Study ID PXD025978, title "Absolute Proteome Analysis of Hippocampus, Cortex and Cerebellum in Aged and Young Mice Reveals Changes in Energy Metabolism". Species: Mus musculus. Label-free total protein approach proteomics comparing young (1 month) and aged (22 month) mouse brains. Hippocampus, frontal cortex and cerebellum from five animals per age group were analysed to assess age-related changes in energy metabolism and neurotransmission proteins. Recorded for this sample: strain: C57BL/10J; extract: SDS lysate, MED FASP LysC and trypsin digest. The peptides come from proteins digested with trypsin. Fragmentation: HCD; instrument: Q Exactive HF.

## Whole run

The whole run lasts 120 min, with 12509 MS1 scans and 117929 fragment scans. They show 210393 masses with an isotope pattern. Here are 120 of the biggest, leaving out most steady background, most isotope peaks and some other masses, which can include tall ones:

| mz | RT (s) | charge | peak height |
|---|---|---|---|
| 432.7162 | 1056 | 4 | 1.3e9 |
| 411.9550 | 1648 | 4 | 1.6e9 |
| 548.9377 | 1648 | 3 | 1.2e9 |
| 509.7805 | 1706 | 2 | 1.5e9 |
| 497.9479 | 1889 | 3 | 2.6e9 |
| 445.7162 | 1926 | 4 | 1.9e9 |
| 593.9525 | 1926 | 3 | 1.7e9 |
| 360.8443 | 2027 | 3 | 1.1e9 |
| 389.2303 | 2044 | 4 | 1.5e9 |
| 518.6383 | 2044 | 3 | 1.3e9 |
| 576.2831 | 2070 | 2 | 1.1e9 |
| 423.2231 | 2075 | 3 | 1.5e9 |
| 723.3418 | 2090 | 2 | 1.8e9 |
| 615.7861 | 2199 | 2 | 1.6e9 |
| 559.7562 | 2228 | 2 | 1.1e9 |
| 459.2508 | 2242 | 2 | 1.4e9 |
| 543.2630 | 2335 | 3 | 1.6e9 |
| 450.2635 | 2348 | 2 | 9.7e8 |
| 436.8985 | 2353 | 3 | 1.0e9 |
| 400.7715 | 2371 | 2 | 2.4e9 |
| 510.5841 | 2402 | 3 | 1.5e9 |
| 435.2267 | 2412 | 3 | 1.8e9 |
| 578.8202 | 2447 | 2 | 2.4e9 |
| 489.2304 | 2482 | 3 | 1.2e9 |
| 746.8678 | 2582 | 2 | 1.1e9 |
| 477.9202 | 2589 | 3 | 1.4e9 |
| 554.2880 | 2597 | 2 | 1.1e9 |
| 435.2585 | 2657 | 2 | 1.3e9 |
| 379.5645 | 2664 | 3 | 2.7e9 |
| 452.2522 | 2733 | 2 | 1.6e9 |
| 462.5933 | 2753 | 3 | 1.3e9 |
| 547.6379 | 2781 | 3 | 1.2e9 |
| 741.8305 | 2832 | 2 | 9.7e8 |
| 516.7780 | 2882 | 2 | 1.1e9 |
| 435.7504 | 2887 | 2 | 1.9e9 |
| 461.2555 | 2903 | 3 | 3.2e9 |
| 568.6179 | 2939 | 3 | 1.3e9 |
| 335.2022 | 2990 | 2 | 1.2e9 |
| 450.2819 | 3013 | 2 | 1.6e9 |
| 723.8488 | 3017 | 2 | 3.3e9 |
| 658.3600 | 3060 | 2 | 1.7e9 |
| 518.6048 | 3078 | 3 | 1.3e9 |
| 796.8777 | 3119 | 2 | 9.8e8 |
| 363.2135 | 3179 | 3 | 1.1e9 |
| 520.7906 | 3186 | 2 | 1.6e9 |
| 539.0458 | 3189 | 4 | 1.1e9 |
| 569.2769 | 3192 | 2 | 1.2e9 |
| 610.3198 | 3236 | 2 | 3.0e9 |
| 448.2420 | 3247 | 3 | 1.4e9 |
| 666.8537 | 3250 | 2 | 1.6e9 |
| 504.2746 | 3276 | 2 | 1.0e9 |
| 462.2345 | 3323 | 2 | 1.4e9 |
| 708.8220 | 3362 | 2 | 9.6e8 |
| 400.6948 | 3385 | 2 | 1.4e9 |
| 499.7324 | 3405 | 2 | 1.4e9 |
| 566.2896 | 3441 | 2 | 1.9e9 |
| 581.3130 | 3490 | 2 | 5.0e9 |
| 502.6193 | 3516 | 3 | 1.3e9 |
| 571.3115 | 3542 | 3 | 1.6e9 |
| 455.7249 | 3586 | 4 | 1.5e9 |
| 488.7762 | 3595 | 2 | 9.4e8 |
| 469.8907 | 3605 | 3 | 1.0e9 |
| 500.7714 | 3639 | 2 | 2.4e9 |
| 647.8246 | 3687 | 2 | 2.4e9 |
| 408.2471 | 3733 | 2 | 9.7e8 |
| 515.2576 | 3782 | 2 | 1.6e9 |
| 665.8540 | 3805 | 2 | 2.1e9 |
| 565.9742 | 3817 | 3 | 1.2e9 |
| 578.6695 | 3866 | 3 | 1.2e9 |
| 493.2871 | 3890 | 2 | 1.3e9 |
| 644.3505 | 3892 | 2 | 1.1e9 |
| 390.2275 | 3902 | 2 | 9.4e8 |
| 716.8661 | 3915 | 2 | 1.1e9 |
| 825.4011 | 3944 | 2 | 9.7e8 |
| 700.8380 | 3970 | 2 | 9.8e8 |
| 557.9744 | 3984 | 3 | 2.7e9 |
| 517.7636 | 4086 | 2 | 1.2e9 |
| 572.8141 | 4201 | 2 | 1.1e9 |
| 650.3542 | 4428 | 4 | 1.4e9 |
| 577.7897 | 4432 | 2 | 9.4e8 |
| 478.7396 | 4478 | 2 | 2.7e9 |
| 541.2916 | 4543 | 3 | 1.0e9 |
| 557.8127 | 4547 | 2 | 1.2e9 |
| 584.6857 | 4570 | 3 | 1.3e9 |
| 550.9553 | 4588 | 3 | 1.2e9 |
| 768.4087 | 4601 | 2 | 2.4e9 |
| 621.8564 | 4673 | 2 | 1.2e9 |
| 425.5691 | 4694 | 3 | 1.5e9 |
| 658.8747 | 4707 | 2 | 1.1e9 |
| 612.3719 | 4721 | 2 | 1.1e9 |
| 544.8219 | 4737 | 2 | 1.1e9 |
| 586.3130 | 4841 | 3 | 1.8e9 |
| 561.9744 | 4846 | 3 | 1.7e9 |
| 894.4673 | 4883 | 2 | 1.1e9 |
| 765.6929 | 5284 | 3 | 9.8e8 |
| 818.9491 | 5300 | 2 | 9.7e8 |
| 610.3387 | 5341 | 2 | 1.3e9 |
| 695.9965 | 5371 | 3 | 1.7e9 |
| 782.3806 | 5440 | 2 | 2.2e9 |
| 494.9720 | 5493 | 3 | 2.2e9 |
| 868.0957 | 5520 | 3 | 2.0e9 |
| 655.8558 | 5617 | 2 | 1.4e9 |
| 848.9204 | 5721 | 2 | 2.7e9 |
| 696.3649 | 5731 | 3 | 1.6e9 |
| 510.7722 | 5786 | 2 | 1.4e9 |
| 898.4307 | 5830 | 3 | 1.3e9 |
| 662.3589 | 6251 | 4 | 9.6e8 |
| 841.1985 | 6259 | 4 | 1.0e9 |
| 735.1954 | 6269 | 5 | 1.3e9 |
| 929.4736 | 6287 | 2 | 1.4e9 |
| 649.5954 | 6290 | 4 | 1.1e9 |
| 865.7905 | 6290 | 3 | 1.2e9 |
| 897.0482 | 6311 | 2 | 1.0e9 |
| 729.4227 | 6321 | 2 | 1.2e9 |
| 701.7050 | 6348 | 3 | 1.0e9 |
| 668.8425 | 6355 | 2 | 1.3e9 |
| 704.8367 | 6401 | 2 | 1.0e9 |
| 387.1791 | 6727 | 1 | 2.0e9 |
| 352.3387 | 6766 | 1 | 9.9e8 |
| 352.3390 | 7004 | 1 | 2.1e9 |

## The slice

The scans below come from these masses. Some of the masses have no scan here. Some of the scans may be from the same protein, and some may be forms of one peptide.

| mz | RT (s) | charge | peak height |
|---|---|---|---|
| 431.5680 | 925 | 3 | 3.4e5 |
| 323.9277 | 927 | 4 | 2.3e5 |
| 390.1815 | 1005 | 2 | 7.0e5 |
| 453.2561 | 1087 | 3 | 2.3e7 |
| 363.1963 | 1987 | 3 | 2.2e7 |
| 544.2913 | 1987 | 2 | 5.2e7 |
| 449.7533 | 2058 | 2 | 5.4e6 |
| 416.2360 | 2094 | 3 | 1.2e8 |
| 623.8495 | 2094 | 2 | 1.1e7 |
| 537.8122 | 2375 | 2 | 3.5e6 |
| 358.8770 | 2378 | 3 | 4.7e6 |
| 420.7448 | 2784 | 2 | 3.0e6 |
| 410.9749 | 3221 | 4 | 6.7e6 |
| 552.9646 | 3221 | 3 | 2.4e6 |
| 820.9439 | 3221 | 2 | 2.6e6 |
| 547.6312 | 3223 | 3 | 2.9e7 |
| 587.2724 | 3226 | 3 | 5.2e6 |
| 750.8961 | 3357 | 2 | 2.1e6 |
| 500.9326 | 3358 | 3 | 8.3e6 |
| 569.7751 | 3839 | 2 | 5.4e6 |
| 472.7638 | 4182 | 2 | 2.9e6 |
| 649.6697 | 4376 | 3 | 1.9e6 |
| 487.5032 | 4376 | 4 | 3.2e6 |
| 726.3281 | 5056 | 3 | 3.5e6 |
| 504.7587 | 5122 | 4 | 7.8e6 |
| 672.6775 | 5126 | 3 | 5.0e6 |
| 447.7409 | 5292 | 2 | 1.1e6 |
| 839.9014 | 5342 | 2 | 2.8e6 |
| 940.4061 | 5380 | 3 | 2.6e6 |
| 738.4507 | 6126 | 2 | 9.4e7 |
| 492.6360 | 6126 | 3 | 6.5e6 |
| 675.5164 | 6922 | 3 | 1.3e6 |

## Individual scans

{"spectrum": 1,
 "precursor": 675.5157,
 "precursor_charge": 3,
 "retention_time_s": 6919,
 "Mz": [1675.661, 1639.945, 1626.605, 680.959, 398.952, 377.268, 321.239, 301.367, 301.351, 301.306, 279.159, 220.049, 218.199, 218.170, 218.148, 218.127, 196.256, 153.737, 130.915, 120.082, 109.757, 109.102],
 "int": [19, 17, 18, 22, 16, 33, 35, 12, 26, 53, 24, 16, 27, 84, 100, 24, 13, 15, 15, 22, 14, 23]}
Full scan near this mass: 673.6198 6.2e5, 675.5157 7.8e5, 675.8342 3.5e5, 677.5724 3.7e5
ID: none found

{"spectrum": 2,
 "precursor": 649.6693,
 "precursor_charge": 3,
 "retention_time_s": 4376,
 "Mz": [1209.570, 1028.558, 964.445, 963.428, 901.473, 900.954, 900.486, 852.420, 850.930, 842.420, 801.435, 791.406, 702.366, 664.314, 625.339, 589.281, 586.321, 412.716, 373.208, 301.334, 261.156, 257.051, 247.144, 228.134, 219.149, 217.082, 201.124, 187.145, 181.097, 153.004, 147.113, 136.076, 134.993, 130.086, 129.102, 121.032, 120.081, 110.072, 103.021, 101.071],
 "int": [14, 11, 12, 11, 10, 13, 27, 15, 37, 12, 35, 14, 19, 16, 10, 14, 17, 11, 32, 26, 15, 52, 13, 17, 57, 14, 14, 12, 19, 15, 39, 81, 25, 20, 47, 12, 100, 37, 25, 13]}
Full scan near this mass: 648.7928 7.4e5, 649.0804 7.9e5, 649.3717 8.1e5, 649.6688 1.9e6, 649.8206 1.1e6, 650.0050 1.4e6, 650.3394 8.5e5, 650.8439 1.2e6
ID: FVGNRMFIEDLHNLNK
Chance of being right: 90%
Competing matches: none in contention
Source protein: Large ribosomal subunit protein mL51 (Mrpl51, Q9CPY1)
Annotated peaks: 110.072: imm(H), 120.081: imm(F), 129.102: y1-H2O, 130.086: y1-NH3, 147.113: y1, 219.149: a2, 247.144: b2, 261.156: y2, 625.339: y5, 842.420: y14-NH3++, 850.930: y14++, 852.420: b7, 900.954: b15++, 1209.570: b10
Likely interfering peptide: LGVQVVITDPEK, charge 2, m/z 649.37; its peaks: 373.208: y3, 589.281: y5, 702.366: y6, 801.435: y7, 1028.558: y9

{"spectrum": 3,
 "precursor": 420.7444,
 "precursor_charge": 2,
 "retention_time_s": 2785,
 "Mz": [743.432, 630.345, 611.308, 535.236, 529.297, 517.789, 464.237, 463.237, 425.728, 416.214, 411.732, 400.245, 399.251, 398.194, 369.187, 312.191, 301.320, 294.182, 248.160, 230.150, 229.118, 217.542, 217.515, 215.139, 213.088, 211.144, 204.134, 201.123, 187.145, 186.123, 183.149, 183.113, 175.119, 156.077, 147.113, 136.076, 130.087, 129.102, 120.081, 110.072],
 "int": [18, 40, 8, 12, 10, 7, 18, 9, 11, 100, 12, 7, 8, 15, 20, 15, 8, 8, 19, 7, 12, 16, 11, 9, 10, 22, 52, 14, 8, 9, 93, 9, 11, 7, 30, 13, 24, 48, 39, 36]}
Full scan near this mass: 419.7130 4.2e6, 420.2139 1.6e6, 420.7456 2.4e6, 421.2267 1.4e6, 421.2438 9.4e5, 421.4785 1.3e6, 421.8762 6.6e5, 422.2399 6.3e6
ID: PITLPDGK
Chance of being right: 99%
Competing matches: none in contention
Source protein: Double zinc ribbon and ankyrin repeat-containing protein 1 (Dzank1, Q8C008)
Annotated peaks: 129.102: y1-H2O, 130.087: y1-NH3, 147.113: y1, 183.149: a2, 186.123: y2-H2O, 187.145: internal IT-CO, 204.134: y2, 211.144: b2, 213.088: internal PD, 215.139: internal IT, 294.182: b3-H2O, 312.191: b3, 416.214: y4, 529.297: y5, 630.345: y6, 743.432: y7

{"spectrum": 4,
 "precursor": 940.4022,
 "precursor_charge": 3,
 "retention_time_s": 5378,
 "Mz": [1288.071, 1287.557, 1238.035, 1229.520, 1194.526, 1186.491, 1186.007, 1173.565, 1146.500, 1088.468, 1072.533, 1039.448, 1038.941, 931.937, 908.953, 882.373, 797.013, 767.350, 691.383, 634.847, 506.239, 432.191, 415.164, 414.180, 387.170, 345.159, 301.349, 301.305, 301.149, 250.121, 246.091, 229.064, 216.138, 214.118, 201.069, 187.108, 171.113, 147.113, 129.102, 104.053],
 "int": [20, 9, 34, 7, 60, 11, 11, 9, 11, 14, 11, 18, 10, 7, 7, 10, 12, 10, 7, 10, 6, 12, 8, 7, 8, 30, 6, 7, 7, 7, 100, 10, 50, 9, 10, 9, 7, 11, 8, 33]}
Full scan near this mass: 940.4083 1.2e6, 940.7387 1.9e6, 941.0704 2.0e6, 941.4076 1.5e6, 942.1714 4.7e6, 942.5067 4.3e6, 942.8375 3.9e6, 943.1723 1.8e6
ID: MNVSPDVNYEELARCTDDFNGAQCK
Chance of being right: 90%
Competing matches: none in contention
Source protein: 26S proteasome regulatory subunit 6A (Psmc3, O88685)
Annotated peaks: 104.053: imm(M), 129.102: y1-H2O, 147.113: y1, 187.108: internal VS, 214.118: internal NV, 229.064: b2-NH3, 246.091: b2, 250.121: y2, 301.149: internal NVS, 345.159: b3, 414.180: b4-H2O, 415.164: b4-NH3, 432.191: b4, 506.239: y5, 767.350: y7, 882.373: y8, 1038.941: y18++, 1039.448: y18++ isotope, 1088.468: y19++, 1186.007: b21++, 1194.526: y21++, 1229.520: y22-NH3++, 1238.035: y22++, 1287.557: y23++

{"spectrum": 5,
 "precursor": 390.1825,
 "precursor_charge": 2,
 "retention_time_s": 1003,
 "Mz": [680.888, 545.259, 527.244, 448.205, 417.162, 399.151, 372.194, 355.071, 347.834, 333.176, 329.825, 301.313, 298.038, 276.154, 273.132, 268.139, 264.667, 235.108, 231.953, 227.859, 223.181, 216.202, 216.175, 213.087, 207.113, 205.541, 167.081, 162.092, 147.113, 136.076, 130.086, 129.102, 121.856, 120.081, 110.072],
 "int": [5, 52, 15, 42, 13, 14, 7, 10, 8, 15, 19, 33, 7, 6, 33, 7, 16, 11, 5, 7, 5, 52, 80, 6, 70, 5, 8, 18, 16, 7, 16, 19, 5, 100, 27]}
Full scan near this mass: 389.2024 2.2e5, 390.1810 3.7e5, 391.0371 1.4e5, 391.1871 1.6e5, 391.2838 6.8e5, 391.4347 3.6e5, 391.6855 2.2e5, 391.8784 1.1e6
ID: SFDPGEK
Chance of being right: 85%
Competing matches: SFPDGEK (prob. 5%)
The peaks leave doubt about the order of one residue pair.
Source protein: Activity-dependent neuroprotector homeobox protein 2 (Adnp2, Q8CHC8)
Annotated peaks for the leading candidate: 120.081: imm(F), 129.102: y1-H2O, 130.086: y1-NH3, 147.113: y1, 207.113: a2, 213.087: internal DP, 235.108: b2, 273.132: y5++, 276.154: y2, 333.176: y3, 399.151: internal DPGE, 527.244: y5-H2O, 545.259: y5

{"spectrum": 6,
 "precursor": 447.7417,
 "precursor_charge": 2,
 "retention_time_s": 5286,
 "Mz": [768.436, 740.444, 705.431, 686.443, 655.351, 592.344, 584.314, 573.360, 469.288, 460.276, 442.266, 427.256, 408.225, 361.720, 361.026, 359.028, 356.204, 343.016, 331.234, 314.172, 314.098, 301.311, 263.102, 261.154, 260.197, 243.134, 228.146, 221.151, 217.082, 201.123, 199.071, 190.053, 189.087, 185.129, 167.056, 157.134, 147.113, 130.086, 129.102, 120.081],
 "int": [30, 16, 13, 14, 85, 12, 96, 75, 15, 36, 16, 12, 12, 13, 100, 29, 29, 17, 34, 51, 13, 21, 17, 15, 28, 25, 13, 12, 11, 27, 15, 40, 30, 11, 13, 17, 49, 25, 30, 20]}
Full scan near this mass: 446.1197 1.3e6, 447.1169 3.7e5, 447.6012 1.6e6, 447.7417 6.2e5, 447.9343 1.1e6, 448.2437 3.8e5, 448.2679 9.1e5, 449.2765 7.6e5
ID: [Acetyl]-M[Oxidation]IALFNK
Chance of being right: 99%
Competing matches: none in contention
Source protein: ADP-ribosylation factor-like protein 8A (Arl8a, Q8VEH3)
Annotated peaks: 120.081: imm(F), 129.102: y1-H2O, 130.086: y1-NH3, 147.113: y1, 190.053: b1, 261.154: y2, 408.225: y3, 592.344: y5, 705.431: y6

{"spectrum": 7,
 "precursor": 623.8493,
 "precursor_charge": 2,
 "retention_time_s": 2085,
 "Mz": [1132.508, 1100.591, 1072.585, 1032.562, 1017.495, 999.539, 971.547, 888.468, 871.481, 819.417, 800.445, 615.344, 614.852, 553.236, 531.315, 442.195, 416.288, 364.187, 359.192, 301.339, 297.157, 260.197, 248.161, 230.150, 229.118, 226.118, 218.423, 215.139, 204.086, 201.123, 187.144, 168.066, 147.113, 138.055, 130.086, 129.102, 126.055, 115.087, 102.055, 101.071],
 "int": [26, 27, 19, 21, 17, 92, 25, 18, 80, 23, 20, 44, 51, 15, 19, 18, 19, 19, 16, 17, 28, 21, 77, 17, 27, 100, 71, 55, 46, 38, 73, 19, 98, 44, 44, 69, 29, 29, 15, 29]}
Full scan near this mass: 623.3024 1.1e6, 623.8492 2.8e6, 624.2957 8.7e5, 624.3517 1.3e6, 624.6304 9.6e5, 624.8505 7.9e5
ID: TLLARACAAQTK
Chance of being right: 90%
Competing matches: none in contention
Source protein: 26S proteasome regulatory subunit 6A (Psmc3, O88685)
Annotated peaks: 101.071: imm(Q), 129.102: y1-H2O, 130.086: y1-NH3, 147.113: y1, 187.144: a2, 215.139: b2, 230.150: y2-H2O, 248.161: y2, 359.192: y3-NH3, 800.445: b8, 871.481: b9, 971.547: a10, 999.539: b10, 1032.562: y10, 1100.591: b11

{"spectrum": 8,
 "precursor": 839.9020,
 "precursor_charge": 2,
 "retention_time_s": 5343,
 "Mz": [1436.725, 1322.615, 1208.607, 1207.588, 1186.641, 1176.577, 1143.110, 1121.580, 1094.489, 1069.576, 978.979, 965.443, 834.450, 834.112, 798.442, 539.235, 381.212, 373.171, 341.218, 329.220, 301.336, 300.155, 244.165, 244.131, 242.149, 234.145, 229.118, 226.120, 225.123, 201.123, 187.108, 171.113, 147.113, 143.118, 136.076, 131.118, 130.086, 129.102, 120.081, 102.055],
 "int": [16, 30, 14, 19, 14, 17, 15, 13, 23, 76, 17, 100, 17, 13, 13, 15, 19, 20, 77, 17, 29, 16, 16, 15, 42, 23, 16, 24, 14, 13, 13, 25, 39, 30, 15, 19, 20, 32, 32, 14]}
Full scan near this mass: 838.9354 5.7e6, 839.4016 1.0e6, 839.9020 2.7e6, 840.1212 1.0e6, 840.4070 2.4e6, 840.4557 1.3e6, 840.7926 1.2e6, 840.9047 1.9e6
ID: VSGIDLEPTIDMSCAK
Chance of being right: 99%
Competing matches: none in contention
Source protein: Prolyl 3-hydroxylase OGFOD1 (Ogfod1, Q3U0K8)
Annotated peaks: 102.055: imm(E), 129.102: y1-H2O, 130.086: y1-NH3, 147.113: y1, 187.108: b2, 201.123: y2-NH3, 226.120: b3-H2O, 244.131: b3, 373.171: internal SGID, 539.235: y5, 965.443: y9, 1094.489: y10, 1207.588: y11, 1322.615: y12

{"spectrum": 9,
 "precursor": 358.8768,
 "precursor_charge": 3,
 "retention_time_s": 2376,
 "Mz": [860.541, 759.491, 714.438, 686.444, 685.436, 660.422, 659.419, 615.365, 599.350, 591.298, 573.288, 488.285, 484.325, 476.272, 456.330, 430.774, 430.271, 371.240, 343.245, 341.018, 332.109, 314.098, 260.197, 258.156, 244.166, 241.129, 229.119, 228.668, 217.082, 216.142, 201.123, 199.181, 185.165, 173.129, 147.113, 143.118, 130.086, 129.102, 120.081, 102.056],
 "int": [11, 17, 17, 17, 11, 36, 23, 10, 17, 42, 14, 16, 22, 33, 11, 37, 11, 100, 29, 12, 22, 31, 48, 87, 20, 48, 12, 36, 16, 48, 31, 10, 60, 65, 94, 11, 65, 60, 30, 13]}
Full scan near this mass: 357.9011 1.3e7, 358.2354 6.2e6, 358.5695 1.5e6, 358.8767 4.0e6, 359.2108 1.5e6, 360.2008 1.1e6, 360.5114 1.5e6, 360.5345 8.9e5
ID: TRLLDSEIK
Chance of being right: 99%
Competing matches: none in contention
Source protein: 26S proteasome regulatory subunit 6A (Psmc3, O88685)
Annotated peaks: 102.056: imm(E), 129.102: y1-H2O, 130.086: y1-NH3, 147.113: y1, 201.123: internal LD-CO, 217.082: internal SE, 229.119: internal LD, 241.129: b2-NH3, 258.156: b2, 260.197: y2, 314.098: internal DSE-H2O, 332.109: internal DSE, 343.245: a3, 371.240: b3, 456.330: a4, 476.272: y4, 484.325: b4, 573.288: y5-H2O, 591.298: y5, 599.350: b5

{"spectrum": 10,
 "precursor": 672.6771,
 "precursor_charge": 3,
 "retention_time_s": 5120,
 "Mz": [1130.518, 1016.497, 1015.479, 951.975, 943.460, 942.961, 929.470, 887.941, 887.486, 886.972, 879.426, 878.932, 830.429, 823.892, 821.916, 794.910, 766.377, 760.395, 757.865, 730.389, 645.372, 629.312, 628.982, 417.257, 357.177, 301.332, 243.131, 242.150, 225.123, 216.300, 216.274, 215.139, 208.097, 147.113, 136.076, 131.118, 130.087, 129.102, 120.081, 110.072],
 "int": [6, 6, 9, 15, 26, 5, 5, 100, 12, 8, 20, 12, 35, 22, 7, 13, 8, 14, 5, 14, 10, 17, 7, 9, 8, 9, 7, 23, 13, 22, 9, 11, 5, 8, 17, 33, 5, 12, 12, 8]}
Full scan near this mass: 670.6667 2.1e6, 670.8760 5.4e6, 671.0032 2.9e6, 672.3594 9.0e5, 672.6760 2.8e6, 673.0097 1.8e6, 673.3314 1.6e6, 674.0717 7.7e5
ID: LQDAEIARLMDDLDRNK
Chance of being right: 99%
Competing matches: none in contention
Source protein: Protein S100-A6 (S100a6, P14069)
Annotated peaks: 129.102: y1-H2O, 130.087: y1-NH3, 147.113: y1, 225.123: b2-NH3, 242.150: b2, 357.177: b3, 417.257: y3, 645.372: y5, 730.389: y12++, 760.395: y6, 794.910: y13++, 821.916: y14-NH3++, 830.429: y14++, 878.932: y15-H2O++, 879.426: y15-NH3++, 887.941: y15++, 942.961: y16-H2O++, 943.460: y16-NH3++, 951.975: y16++

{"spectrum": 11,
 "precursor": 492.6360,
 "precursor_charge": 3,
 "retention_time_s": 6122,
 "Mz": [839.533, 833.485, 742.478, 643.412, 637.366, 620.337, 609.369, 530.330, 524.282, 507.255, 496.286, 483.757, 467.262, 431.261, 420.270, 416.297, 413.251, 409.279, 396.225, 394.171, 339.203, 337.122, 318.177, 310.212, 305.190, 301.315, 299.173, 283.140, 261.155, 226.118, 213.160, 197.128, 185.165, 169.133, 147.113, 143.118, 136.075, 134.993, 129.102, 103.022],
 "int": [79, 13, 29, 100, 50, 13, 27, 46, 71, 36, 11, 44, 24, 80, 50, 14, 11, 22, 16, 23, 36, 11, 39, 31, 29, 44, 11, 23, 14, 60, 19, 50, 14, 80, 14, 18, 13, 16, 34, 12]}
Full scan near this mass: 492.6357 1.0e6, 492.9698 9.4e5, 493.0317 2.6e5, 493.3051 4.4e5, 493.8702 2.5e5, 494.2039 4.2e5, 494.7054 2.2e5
ID: PQLQGIPVLVLGNK
Chance of being right: 99%
Competing matches: none in contention
Source protein: ADP-ribosylation factor-like protein 8A (Arl8a, Q8VEH3) (or a close relative)
Annotated peaks: 129.102: y1-H2O, 147.113: y1, 169.133: internal PV-CO, 185.165: internal VL-CO, 197.128: internal PV, 213.160: internal VL, 226.118: b2, 261.155: y2, 299.173: internal LQG, 310.212: internal IPV, 318.177: y3, 339.203: b3, 396.225: internal QGIP, 409.279: internal PVLV, 413.251: y4-H2O, 420.270: y8++, 431.261: y4, 467.262: b4, 496.286: a5, 507.255: b5-NH3, 524.282: b5, 530.330: y5, 609.369: a6, 620.337: b6-NH3, 637.366: b6, 643.412: y6, 742.478: y7, 833.485: b8, 839.533: y8

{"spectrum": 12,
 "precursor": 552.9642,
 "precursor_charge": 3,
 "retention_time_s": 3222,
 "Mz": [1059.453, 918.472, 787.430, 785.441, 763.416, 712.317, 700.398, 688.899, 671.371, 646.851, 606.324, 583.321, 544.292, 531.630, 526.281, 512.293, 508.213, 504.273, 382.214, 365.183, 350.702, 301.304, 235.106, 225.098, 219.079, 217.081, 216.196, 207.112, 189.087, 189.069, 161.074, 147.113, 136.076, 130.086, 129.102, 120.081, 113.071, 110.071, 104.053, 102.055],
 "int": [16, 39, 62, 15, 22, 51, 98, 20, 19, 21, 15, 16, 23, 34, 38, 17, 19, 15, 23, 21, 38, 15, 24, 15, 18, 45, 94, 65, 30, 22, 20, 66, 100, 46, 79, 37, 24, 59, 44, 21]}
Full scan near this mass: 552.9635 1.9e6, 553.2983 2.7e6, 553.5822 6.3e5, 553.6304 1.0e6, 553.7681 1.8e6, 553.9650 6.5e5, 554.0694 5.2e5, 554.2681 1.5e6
ID: SEVLRVTHELQAM[Oxidation]K
Chance of being right: 90%
Competing matches: none in contention
Source protein: 26S proteasome regulatory subunit 6A (Psmc3, O88685)
Annotated peaks: 102.055: imm(E), 104.053: imm(M), 110.071: imm(H), 129.102: y1-H2O, 130.086: y1-NH3, 147.113: y1, 189.087: a2, 217.081: b2, 365.183: y3, 526.281: b9++, 531.630: precursor-CH4SO+++, 606.324: y5, 646.851: b11++, 671.371: y11++, 785.441: b7
Likely interfering peptide: GMMSPVTEVR, charge 2, m/z 553.77; its peaks: 189.069: b2, 504.273: y4, 700.398: y6, 787.430: y7, 918.472: y8

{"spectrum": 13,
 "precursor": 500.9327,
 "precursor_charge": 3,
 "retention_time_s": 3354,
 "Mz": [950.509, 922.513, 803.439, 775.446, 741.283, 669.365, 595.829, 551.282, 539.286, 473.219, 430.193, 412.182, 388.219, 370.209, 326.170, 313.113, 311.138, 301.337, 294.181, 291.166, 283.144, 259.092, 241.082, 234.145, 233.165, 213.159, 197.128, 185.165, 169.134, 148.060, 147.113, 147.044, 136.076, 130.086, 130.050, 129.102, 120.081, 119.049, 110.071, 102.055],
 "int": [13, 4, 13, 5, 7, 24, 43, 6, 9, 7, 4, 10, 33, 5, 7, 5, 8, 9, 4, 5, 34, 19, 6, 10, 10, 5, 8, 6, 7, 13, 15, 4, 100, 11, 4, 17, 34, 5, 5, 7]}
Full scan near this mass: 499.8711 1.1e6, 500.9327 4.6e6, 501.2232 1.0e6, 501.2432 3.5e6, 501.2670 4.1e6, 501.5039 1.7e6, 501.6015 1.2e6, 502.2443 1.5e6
ID: YFIQREIYPGSK
Chance of being right: 99%
Competing matches: none in contention
Source protein: Magnesium-dependent phosphatase 1 (Mdp1, Q9D967)
Annotated peaks: 102.055: imm(E), 120.081: imm(F), 129.102: y1-H2O, 130.086: y1-NH3, 136.076: imm(Y), 147.113: y1, 234.145: y2, 283.144: a2, 291.166: y3, 311.138: b2, 370.209: y4-H2O, 388.219: y4, 539.286: y9++, 551.282: y5, 595.829: y10++, 669.365: y11++, 922.513: a7, 950.509: b7

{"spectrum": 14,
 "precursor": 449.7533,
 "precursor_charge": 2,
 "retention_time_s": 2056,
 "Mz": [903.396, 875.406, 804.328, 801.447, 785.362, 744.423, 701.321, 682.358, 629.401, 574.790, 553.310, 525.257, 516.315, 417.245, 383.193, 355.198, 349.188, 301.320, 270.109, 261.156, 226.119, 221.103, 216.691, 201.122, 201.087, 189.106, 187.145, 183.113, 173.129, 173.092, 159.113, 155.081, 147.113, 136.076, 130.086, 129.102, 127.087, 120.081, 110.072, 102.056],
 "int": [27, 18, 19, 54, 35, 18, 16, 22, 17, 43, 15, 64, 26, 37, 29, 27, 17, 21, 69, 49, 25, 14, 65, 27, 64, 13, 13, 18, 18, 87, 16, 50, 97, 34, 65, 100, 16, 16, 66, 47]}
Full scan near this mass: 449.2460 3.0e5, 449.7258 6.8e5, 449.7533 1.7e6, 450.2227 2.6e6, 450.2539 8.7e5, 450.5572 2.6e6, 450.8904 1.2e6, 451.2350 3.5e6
ID: PGDLVGVNK
Chance of being right: 99%
Competing matches: none in contention
Source protein: 26S proteasome regulatory subunit 6A (Psmc3, O88685)
Annotated peaks: 127.087: a2, 129.102: y1-H2O, 130.086: y1-NH3, 147.113: y1, 155.081: b2, 261.156: y2, 270.109: b3, 355.198: a4, 383.193: b4, 417.245: y4, 516.315: y5, 629.401: y6, 744.423: y7, 801.447: y8

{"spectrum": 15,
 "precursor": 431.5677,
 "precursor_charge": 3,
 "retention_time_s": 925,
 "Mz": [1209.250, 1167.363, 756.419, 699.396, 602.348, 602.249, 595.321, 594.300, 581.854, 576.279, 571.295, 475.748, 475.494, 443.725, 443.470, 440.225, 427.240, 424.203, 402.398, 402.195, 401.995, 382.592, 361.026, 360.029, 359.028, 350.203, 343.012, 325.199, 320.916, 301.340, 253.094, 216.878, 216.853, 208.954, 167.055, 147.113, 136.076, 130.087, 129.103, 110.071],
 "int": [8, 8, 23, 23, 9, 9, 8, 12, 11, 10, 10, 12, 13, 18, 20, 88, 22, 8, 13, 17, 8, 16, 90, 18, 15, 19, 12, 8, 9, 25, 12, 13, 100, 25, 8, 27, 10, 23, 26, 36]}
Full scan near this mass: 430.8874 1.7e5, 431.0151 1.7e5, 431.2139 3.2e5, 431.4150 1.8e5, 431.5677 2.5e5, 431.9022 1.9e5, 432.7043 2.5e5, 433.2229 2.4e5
ID: RPADPGPARPMK
Chance of being right: 99%
Competing matches: none in contention
Source protein: Prolyl 3-hydroxylase OGFOD1 (Ogfod1, Q3U0K8)
Annotated peaks: 129.103: y1-H2O, 130.087: y1-NH3, 147.113: y1, 325.199: b3, 350.203: y6++, 427.240: y8++, 440.225: b4, 475.748: y9-H2O++, 594.300: b6, 602.348: y5, 699.396: y6, 756.419: y7

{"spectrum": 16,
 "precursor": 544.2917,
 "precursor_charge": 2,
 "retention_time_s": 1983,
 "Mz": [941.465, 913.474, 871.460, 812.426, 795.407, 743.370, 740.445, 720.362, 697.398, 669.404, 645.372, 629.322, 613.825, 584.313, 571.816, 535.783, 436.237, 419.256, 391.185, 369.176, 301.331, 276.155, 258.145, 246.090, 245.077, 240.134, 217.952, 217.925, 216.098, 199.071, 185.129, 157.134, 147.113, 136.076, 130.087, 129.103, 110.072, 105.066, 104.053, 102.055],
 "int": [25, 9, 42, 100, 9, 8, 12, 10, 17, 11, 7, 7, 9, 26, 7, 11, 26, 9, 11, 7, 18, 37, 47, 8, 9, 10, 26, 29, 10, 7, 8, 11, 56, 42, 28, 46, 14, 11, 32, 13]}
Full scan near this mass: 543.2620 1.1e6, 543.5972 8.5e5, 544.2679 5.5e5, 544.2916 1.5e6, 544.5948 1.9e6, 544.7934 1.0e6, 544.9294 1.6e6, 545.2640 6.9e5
ID: RDLAGALDEK
Chance of being right: 90%
Competing matches: none in contention
Source protein: ADP-ribosylation factor-like protein 8A (Arl8a, Q8VEH3)
Annotated peaks: 102.055: imm(E), 129.103: y1-H2O, 130.087: y1-NH3, 147.113: y1, 157.134: internal LA-CO, 185.129: internal LA, 245.077: internal DE, 258.145: y2-H2O, 276.155: y2, 391.185: y3, 535.783: precursor-NH3++, 584.313: b6, 669.404: a7, 697.398: b7, 795.407: b8-NH3, 812.426: b8, 913.474: a9, 941.465: b9

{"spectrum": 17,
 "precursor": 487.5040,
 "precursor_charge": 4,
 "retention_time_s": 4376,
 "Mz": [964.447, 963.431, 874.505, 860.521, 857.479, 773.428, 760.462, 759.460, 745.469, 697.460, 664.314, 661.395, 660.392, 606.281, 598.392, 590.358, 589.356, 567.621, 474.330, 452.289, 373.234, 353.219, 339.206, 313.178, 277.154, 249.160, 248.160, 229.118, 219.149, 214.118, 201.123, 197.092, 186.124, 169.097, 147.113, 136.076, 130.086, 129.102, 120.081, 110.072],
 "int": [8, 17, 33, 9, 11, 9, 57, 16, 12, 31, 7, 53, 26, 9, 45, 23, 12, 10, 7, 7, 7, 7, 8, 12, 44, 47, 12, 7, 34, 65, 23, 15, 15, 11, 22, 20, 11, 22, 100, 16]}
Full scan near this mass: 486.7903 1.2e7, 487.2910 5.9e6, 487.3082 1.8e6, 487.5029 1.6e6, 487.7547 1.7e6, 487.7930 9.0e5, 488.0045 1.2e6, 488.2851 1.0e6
ID: FVGNRMFIEDLHNLNK
Chance of being right: 60%
Competing matches: other (prob. 40%)
Source protein: Large ribosomal subunit protein mL51 (Mrpl51, Q9CPY1), if the peptide is right
Annotated peaks: 110.072: imm(H), 120.081: imm(F), 129.102: y1-H2O, 130.086: y1-NH3, 147.113: y1, 219.149: a2, 313.178: y5++, 567.621: y14+++

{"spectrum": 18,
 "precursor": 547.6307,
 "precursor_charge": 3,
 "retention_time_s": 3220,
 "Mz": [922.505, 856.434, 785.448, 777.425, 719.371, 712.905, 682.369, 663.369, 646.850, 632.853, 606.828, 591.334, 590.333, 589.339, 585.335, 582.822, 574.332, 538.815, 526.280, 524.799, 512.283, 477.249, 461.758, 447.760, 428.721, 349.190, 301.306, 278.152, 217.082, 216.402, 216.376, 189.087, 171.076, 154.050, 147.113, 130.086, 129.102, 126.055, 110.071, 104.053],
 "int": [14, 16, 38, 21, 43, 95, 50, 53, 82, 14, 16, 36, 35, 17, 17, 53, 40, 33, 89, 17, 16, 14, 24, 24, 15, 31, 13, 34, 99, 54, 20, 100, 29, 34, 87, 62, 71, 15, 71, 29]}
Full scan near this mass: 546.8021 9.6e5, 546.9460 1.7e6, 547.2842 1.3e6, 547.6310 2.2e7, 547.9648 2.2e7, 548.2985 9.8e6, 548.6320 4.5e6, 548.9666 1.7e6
Relative to scan 12, this peptide measures about 16.00 Da lighter. The peaks in common include that scan's b2, b7, b9++, b11++ and y1. Moved by the same mass, divided by the ion's charge: that scan's y3 to 349.190, y5 to 590.333, y11++ to 663.369.
ID: SEVLRVTHELQAMK
Chance of being right: 99%
Competing matches: none in contention
Source protein: 26S proteasome regulatory subunit 6A (Psmc3, O88685)
Annotated peaks: 104.053: imm(M), 110.071: imm(H), 129.102: y1-H2O, 130.086: y1-NH3, 147.113: y1, 189.087: a2, 217.082: b2, 278.152: y2, 349.190: y3, 428.721: y7++, 461.758: b8++, 477.249: y4, 526.280: b9++, 582.822: b10++, 585.335: b5, 590.333: y5, 606.828: y10++, 646.850: b11++, 663.369: y11++, 682.369: b12++, 712.905: y12++, 719.371: y6, 777.425: y13++, 785.448: b7, 856.434: y7, 922.505: b8

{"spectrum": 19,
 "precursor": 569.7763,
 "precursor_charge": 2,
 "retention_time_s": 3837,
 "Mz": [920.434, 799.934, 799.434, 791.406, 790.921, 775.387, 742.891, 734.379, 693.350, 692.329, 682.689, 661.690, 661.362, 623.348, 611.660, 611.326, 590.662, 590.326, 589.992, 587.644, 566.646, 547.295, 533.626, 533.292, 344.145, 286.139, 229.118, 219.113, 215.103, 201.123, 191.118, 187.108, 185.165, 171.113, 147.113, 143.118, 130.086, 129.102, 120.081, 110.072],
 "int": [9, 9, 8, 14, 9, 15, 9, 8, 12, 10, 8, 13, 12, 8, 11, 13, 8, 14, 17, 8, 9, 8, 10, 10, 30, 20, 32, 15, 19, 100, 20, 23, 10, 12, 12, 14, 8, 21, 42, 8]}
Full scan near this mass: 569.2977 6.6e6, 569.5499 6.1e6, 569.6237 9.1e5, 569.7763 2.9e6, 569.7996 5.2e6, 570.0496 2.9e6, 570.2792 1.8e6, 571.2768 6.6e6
ID: FAEVCEALEK
Chance of being right: 90%
Competing matches: none in contention
Source protein: Prolyl 3-hydroxylase OGFOD1 (Ogfod1, Q3U0K8)
Annotated peaks: 120.081: imm(F), 129.102: y1-H2O, 130.086: y1-NH3, 147.113: y1, 191.118: a2, 219.113: b2, 692.329: y6, 791.406: y7, 920.434: y8

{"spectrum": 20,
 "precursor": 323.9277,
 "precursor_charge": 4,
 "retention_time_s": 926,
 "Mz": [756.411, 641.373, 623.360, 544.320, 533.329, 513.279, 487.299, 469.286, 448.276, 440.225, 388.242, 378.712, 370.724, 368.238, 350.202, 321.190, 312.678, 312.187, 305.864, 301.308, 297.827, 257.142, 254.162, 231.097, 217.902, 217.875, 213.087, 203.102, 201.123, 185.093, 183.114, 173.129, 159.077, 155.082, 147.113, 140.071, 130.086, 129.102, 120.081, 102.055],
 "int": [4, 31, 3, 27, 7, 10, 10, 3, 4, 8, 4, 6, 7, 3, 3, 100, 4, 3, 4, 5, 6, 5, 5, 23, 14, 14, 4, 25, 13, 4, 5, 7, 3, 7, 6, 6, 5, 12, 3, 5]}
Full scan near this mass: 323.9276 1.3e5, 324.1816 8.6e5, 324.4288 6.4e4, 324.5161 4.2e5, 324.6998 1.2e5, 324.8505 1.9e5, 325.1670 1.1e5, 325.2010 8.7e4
The same neutral mass as scan 15, at another charge and at about the same time. Shared peaks include scan 15's b4, y1, y6++ and y7.
ID: RPADPGPARPMK
Chance of being right: 90%
Competing matches: none in contention
Source protein: Prolyl 3-hydroxylase OGFOD1 (Ogfod1, Q3U0K8)
Annotated peaks: 129.102: y1-H2O, 130.086: y1-NH3, 147.113: y1, 254.162: b2, 350.202: y6++, 378.712: y7++, 440.225: b4, 756.411: y7

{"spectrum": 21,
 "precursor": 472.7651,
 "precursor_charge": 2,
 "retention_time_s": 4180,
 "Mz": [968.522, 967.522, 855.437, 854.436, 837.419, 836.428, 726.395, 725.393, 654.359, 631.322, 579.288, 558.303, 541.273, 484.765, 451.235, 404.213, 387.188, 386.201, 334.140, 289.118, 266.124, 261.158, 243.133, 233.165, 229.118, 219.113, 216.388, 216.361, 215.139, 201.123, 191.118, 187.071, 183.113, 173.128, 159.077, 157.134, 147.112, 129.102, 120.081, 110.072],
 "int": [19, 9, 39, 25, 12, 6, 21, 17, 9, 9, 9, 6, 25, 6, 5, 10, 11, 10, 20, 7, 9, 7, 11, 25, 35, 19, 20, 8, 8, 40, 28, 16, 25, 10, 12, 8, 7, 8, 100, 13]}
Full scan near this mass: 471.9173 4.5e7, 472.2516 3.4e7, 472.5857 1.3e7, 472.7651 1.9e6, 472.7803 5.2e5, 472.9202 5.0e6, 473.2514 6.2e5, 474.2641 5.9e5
ID: SLIPSWNK
Chance of being right: 99%
Competing matches: none in contention
Source protein: Prolyl 3-hydroxylase OGFOD1 (Ogfod1, Q3U0K8)
Annotated peaks: 129.102: y1-H2O, 147.112: y1, 173.128: a2, 183.113: b2-H2O, 201.123: b2, 261.158: y2, 631.322: y5, 726.395: y6-H2O
Likely interfering peptide: LDAFIEALHQEK, charge 3, m/z 471.92; its peaks: 229.118: b2, 404.213: y3, 541.273: y4, 654.359: y5, 725.393: y6, 854.436: y7, 967.522: y8

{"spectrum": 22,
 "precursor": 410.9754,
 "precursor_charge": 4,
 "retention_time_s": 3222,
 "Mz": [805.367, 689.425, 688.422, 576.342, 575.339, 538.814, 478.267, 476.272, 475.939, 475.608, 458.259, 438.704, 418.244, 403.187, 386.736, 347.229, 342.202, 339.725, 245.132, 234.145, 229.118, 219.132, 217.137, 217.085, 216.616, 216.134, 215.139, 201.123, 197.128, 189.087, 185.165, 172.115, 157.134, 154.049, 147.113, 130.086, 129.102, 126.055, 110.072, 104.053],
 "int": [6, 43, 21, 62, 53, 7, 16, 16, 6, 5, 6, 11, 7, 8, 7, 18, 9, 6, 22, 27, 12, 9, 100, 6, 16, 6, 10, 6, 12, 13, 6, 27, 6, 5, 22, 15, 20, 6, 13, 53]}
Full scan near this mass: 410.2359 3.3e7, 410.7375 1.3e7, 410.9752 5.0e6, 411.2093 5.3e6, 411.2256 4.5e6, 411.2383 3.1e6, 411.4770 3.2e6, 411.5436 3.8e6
ID: SEVLRVTHELQAMK
Chance of being right: 60%
Competing matches: other (prob. 40%)
Source protein: 26S proteasome regulatory subunit 6A (Psmc3, O88685), if the peptide is right
Annotated peaks: 104.053: imm(M), 110.072: imm(H), 129.102: y1-H2O, 130.086: y1-NH3, 147.113: y1, 189.087: a2, 217.085: b2, 475.608: y12+++, 475.939: y12+++ isotope
Likely interfering peptide: MLVELSK, charge 2, m/z 410.24; its peaks: 234.145: y2, 245.132: b2, 347.229: y3, 476.272: y4, 575.339: y5, 688.422: y6

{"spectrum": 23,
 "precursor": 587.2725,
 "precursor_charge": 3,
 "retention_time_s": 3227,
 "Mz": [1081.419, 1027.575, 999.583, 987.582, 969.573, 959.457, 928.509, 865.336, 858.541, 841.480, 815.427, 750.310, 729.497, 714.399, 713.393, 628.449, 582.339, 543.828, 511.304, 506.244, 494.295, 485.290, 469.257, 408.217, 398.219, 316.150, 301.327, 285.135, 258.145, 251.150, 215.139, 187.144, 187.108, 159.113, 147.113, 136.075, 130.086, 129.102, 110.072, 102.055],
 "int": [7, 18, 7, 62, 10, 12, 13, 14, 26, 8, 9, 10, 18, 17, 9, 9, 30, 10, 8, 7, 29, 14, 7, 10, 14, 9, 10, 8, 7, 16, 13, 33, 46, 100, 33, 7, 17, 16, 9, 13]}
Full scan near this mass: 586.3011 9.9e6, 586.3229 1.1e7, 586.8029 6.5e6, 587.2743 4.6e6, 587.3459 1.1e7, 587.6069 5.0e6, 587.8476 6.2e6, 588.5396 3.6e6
ID: LHFLAPSEDDETEEK
Chance of being right: 99%
Competing matches: none in contention
Source protein: Prolyl 3-hydroxylase OGFOD1 (Ogfod1, Q3U0K8)
Annotated peaks: 102.055: imm(E), 110.072: imm(H), 129.102: y1-H2O, 130.086: y1-NH3, 147.113: y1, 251.150: b2, 258.145: y2-H2O, 398.219: b3, 469.257: internal HFLA, 506.244: y4, 511.304: b4, 582.339: b5, 750.310: y6, 865.336: y7, 1081.419: y9
Likely interfering peptide: SVEETLRLVK, charge 2, m/z 587.35; its peaks: 187.108: b2, 316.150: b3, 628.449: y5, 729.497: y6, 815.427: b7, 858.541: y7, 928.509: b8, 987.582: y8, 1027.575: b9

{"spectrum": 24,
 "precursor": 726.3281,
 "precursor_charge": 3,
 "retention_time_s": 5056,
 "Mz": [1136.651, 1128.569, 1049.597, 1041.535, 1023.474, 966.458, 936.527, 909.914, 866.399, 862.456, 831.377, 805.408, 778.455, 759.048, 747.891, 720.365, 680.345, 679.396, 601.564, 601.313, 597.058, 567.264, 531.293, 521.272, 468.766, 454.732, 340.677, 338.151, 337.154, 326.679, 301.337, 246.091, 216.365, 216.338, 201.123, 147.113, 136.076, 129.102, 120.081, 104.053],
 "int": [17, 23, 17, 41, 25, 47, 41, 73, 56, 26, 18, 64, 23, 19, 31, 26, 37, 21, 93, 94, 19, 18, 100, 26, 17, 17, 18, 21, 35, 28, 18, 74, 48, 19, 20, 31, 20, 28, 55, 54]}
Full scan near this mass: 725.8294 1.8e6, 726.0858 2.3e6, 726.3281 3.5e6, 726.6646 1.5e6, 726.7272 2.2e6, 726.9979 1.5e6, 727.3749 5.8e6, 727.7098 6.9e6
ID: MNLSAIQDREICCYSISCK
Chance of being right: 90%
Competing matches: none in contention
Source protein: ADP-ribosylation factor-like protein 8A (Arl8a, Q8VEH3) (or a close relative)
Annotated peaks: 104.053: imm(M), 129.102: y1-H2O, 136.076: imm(Y), 147.113: y1, 246.091: b2, 337.154: y3, 866.399: y15++, 909.914: y16++, 966.458: y17++, 1023.474: y18++
Likely interfering peptide: SRQPPLVTGISPNEGIPWTK, charge 3, m/z 726.39; its peaks: 531.293: y4, 778.455: b7, 936.527: b9, 1041.535: y9, 1128.569: y10

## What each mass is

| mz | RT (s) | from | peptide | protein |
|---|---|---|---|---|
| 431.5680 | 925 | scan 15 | RPADPGPARPMK | Ogfod1 |
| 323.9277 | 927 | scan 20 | RPADPGPARPMK | Ogfod1 |
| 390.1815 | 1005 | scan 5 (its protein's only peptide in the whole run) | SFDPGEK | Adnp2 (rests on one peptide) |
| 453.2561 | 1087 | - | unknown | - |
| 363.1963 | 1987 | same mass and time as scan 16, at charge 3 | RDLAGALDEK | Arl8a |
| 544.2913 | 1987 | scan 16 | RDLAGALDEK | Arl8a |
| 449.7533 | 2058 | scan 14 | PGDLVGVNK | Psmc3 |
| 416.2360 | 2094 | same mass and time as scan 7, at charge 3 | TLLARACAAQTK | Psmc3 |
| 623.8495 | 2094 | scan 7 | TLLARACAAQTK | Psmc3 |
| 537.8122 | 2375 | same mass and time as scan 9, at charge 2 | TRLLDSEIK | Psmc3 |
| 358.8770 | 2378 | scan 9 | TRLLDSEIK | Psmc3 |
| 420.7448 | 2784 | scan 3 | PITLPDGK | Dzank1 |
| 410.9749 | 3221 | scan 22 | SEVLRVTHELQAMK (uncertain) | Psmc3, if the peptide is right |
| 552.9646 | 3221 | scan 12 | SEVLRVTHELQAM[Oxidation]K | Psmc3 |
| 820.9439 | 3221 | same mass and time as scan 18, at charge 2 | SEVLRVTHELQAMK | Psmc3 |
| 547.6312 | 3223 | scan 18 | SEVLRVTHELQAMK | Psmc3 |
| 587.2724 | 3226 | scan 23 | LHFLAPSEDDETEEK | Ogfod1 |
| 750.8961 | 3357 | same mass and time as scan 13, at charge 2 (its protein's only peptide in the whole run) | YFIQREIYPGSK | Mdp1 (rests on one peptide) |
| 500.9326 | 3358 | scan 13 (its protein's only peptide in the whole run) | YFIQREIYPGSK | Mdp1 (rests on one peptide) |
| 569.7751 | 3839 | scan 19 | FAEVCEALEK | Ogfod1 |
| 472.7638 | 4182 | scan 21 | SLIPSWNK | Ogfod1 |
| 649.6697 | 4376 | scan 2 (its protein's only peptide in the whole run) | FVGNRMFIEDLHNLNK | Mrpl51 (rests on one peptide) |
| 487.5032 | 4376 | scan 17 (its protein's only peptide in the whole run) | FVGNRMFIEDLHNLNK (uncertain) | Mrpl51, if the peptide is right (rests on one peptide) |
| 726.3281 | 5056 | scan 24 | MNLSAIQDREICCYSISCK | Arl8a (or a close relative) |
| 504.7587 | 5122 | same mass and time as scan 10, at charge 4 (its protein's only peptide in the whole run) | LQDAEIARLMDDLDRNK | S100a6 (rests on one peptide) |
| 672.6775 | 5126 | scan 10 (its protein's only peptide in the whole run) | LQDAEIARLMDDLDRNK | S100a6 (rests on one peptide) |
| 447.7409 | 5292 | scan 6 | [Acetyl]-M[Oxidation]IALFNK | Arl8a |
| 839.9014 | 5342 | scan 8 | VSGIDLEPTIDMSCAK | Ogfod1 |
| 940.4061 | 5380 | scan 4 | MNVSPDVNYEELARCTDDFNGAQCK | Psmc3 |
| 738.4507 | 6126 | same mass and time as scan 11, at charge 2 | PQLQGIPVLVLGNK | Arl8a (or a close relative) |
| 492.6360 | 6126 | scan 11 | PQLQGIPVLVLGNK | Arl8a (or a close relative) |
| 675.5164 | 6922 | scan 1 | unknown | - |

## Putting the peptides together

- Scans 4, 7, 9, 12, 14 and 18: 5 peptides of 26S proteasome regulatory subunit 6A (Psmc3, O88685). These scans cover residues 48-56, 60-73, 150-158, 237-248 and 376-400 of its 442 residues. Scan 22 may belong here too.
- Scans 6, 11, 16 and 24: 4 peptides of ADP-ribosylation factor-like protein 8A (Arl8a, Q8VEH3). These scans cover residues 1-7, 118-141 and 147-165 of its 186 residues. 2 of the peptides could also come from a close relative.
- Scans 8, 15, 19, 20, 21 and 23: 5 peptides of Prolyl 3-hydroxylase OGFOD1 (Ogfod1, Q3U0K8). These scans cover residues 5-16, 130-145, 199-206, 304-313 and 365-379 of its 545 residues.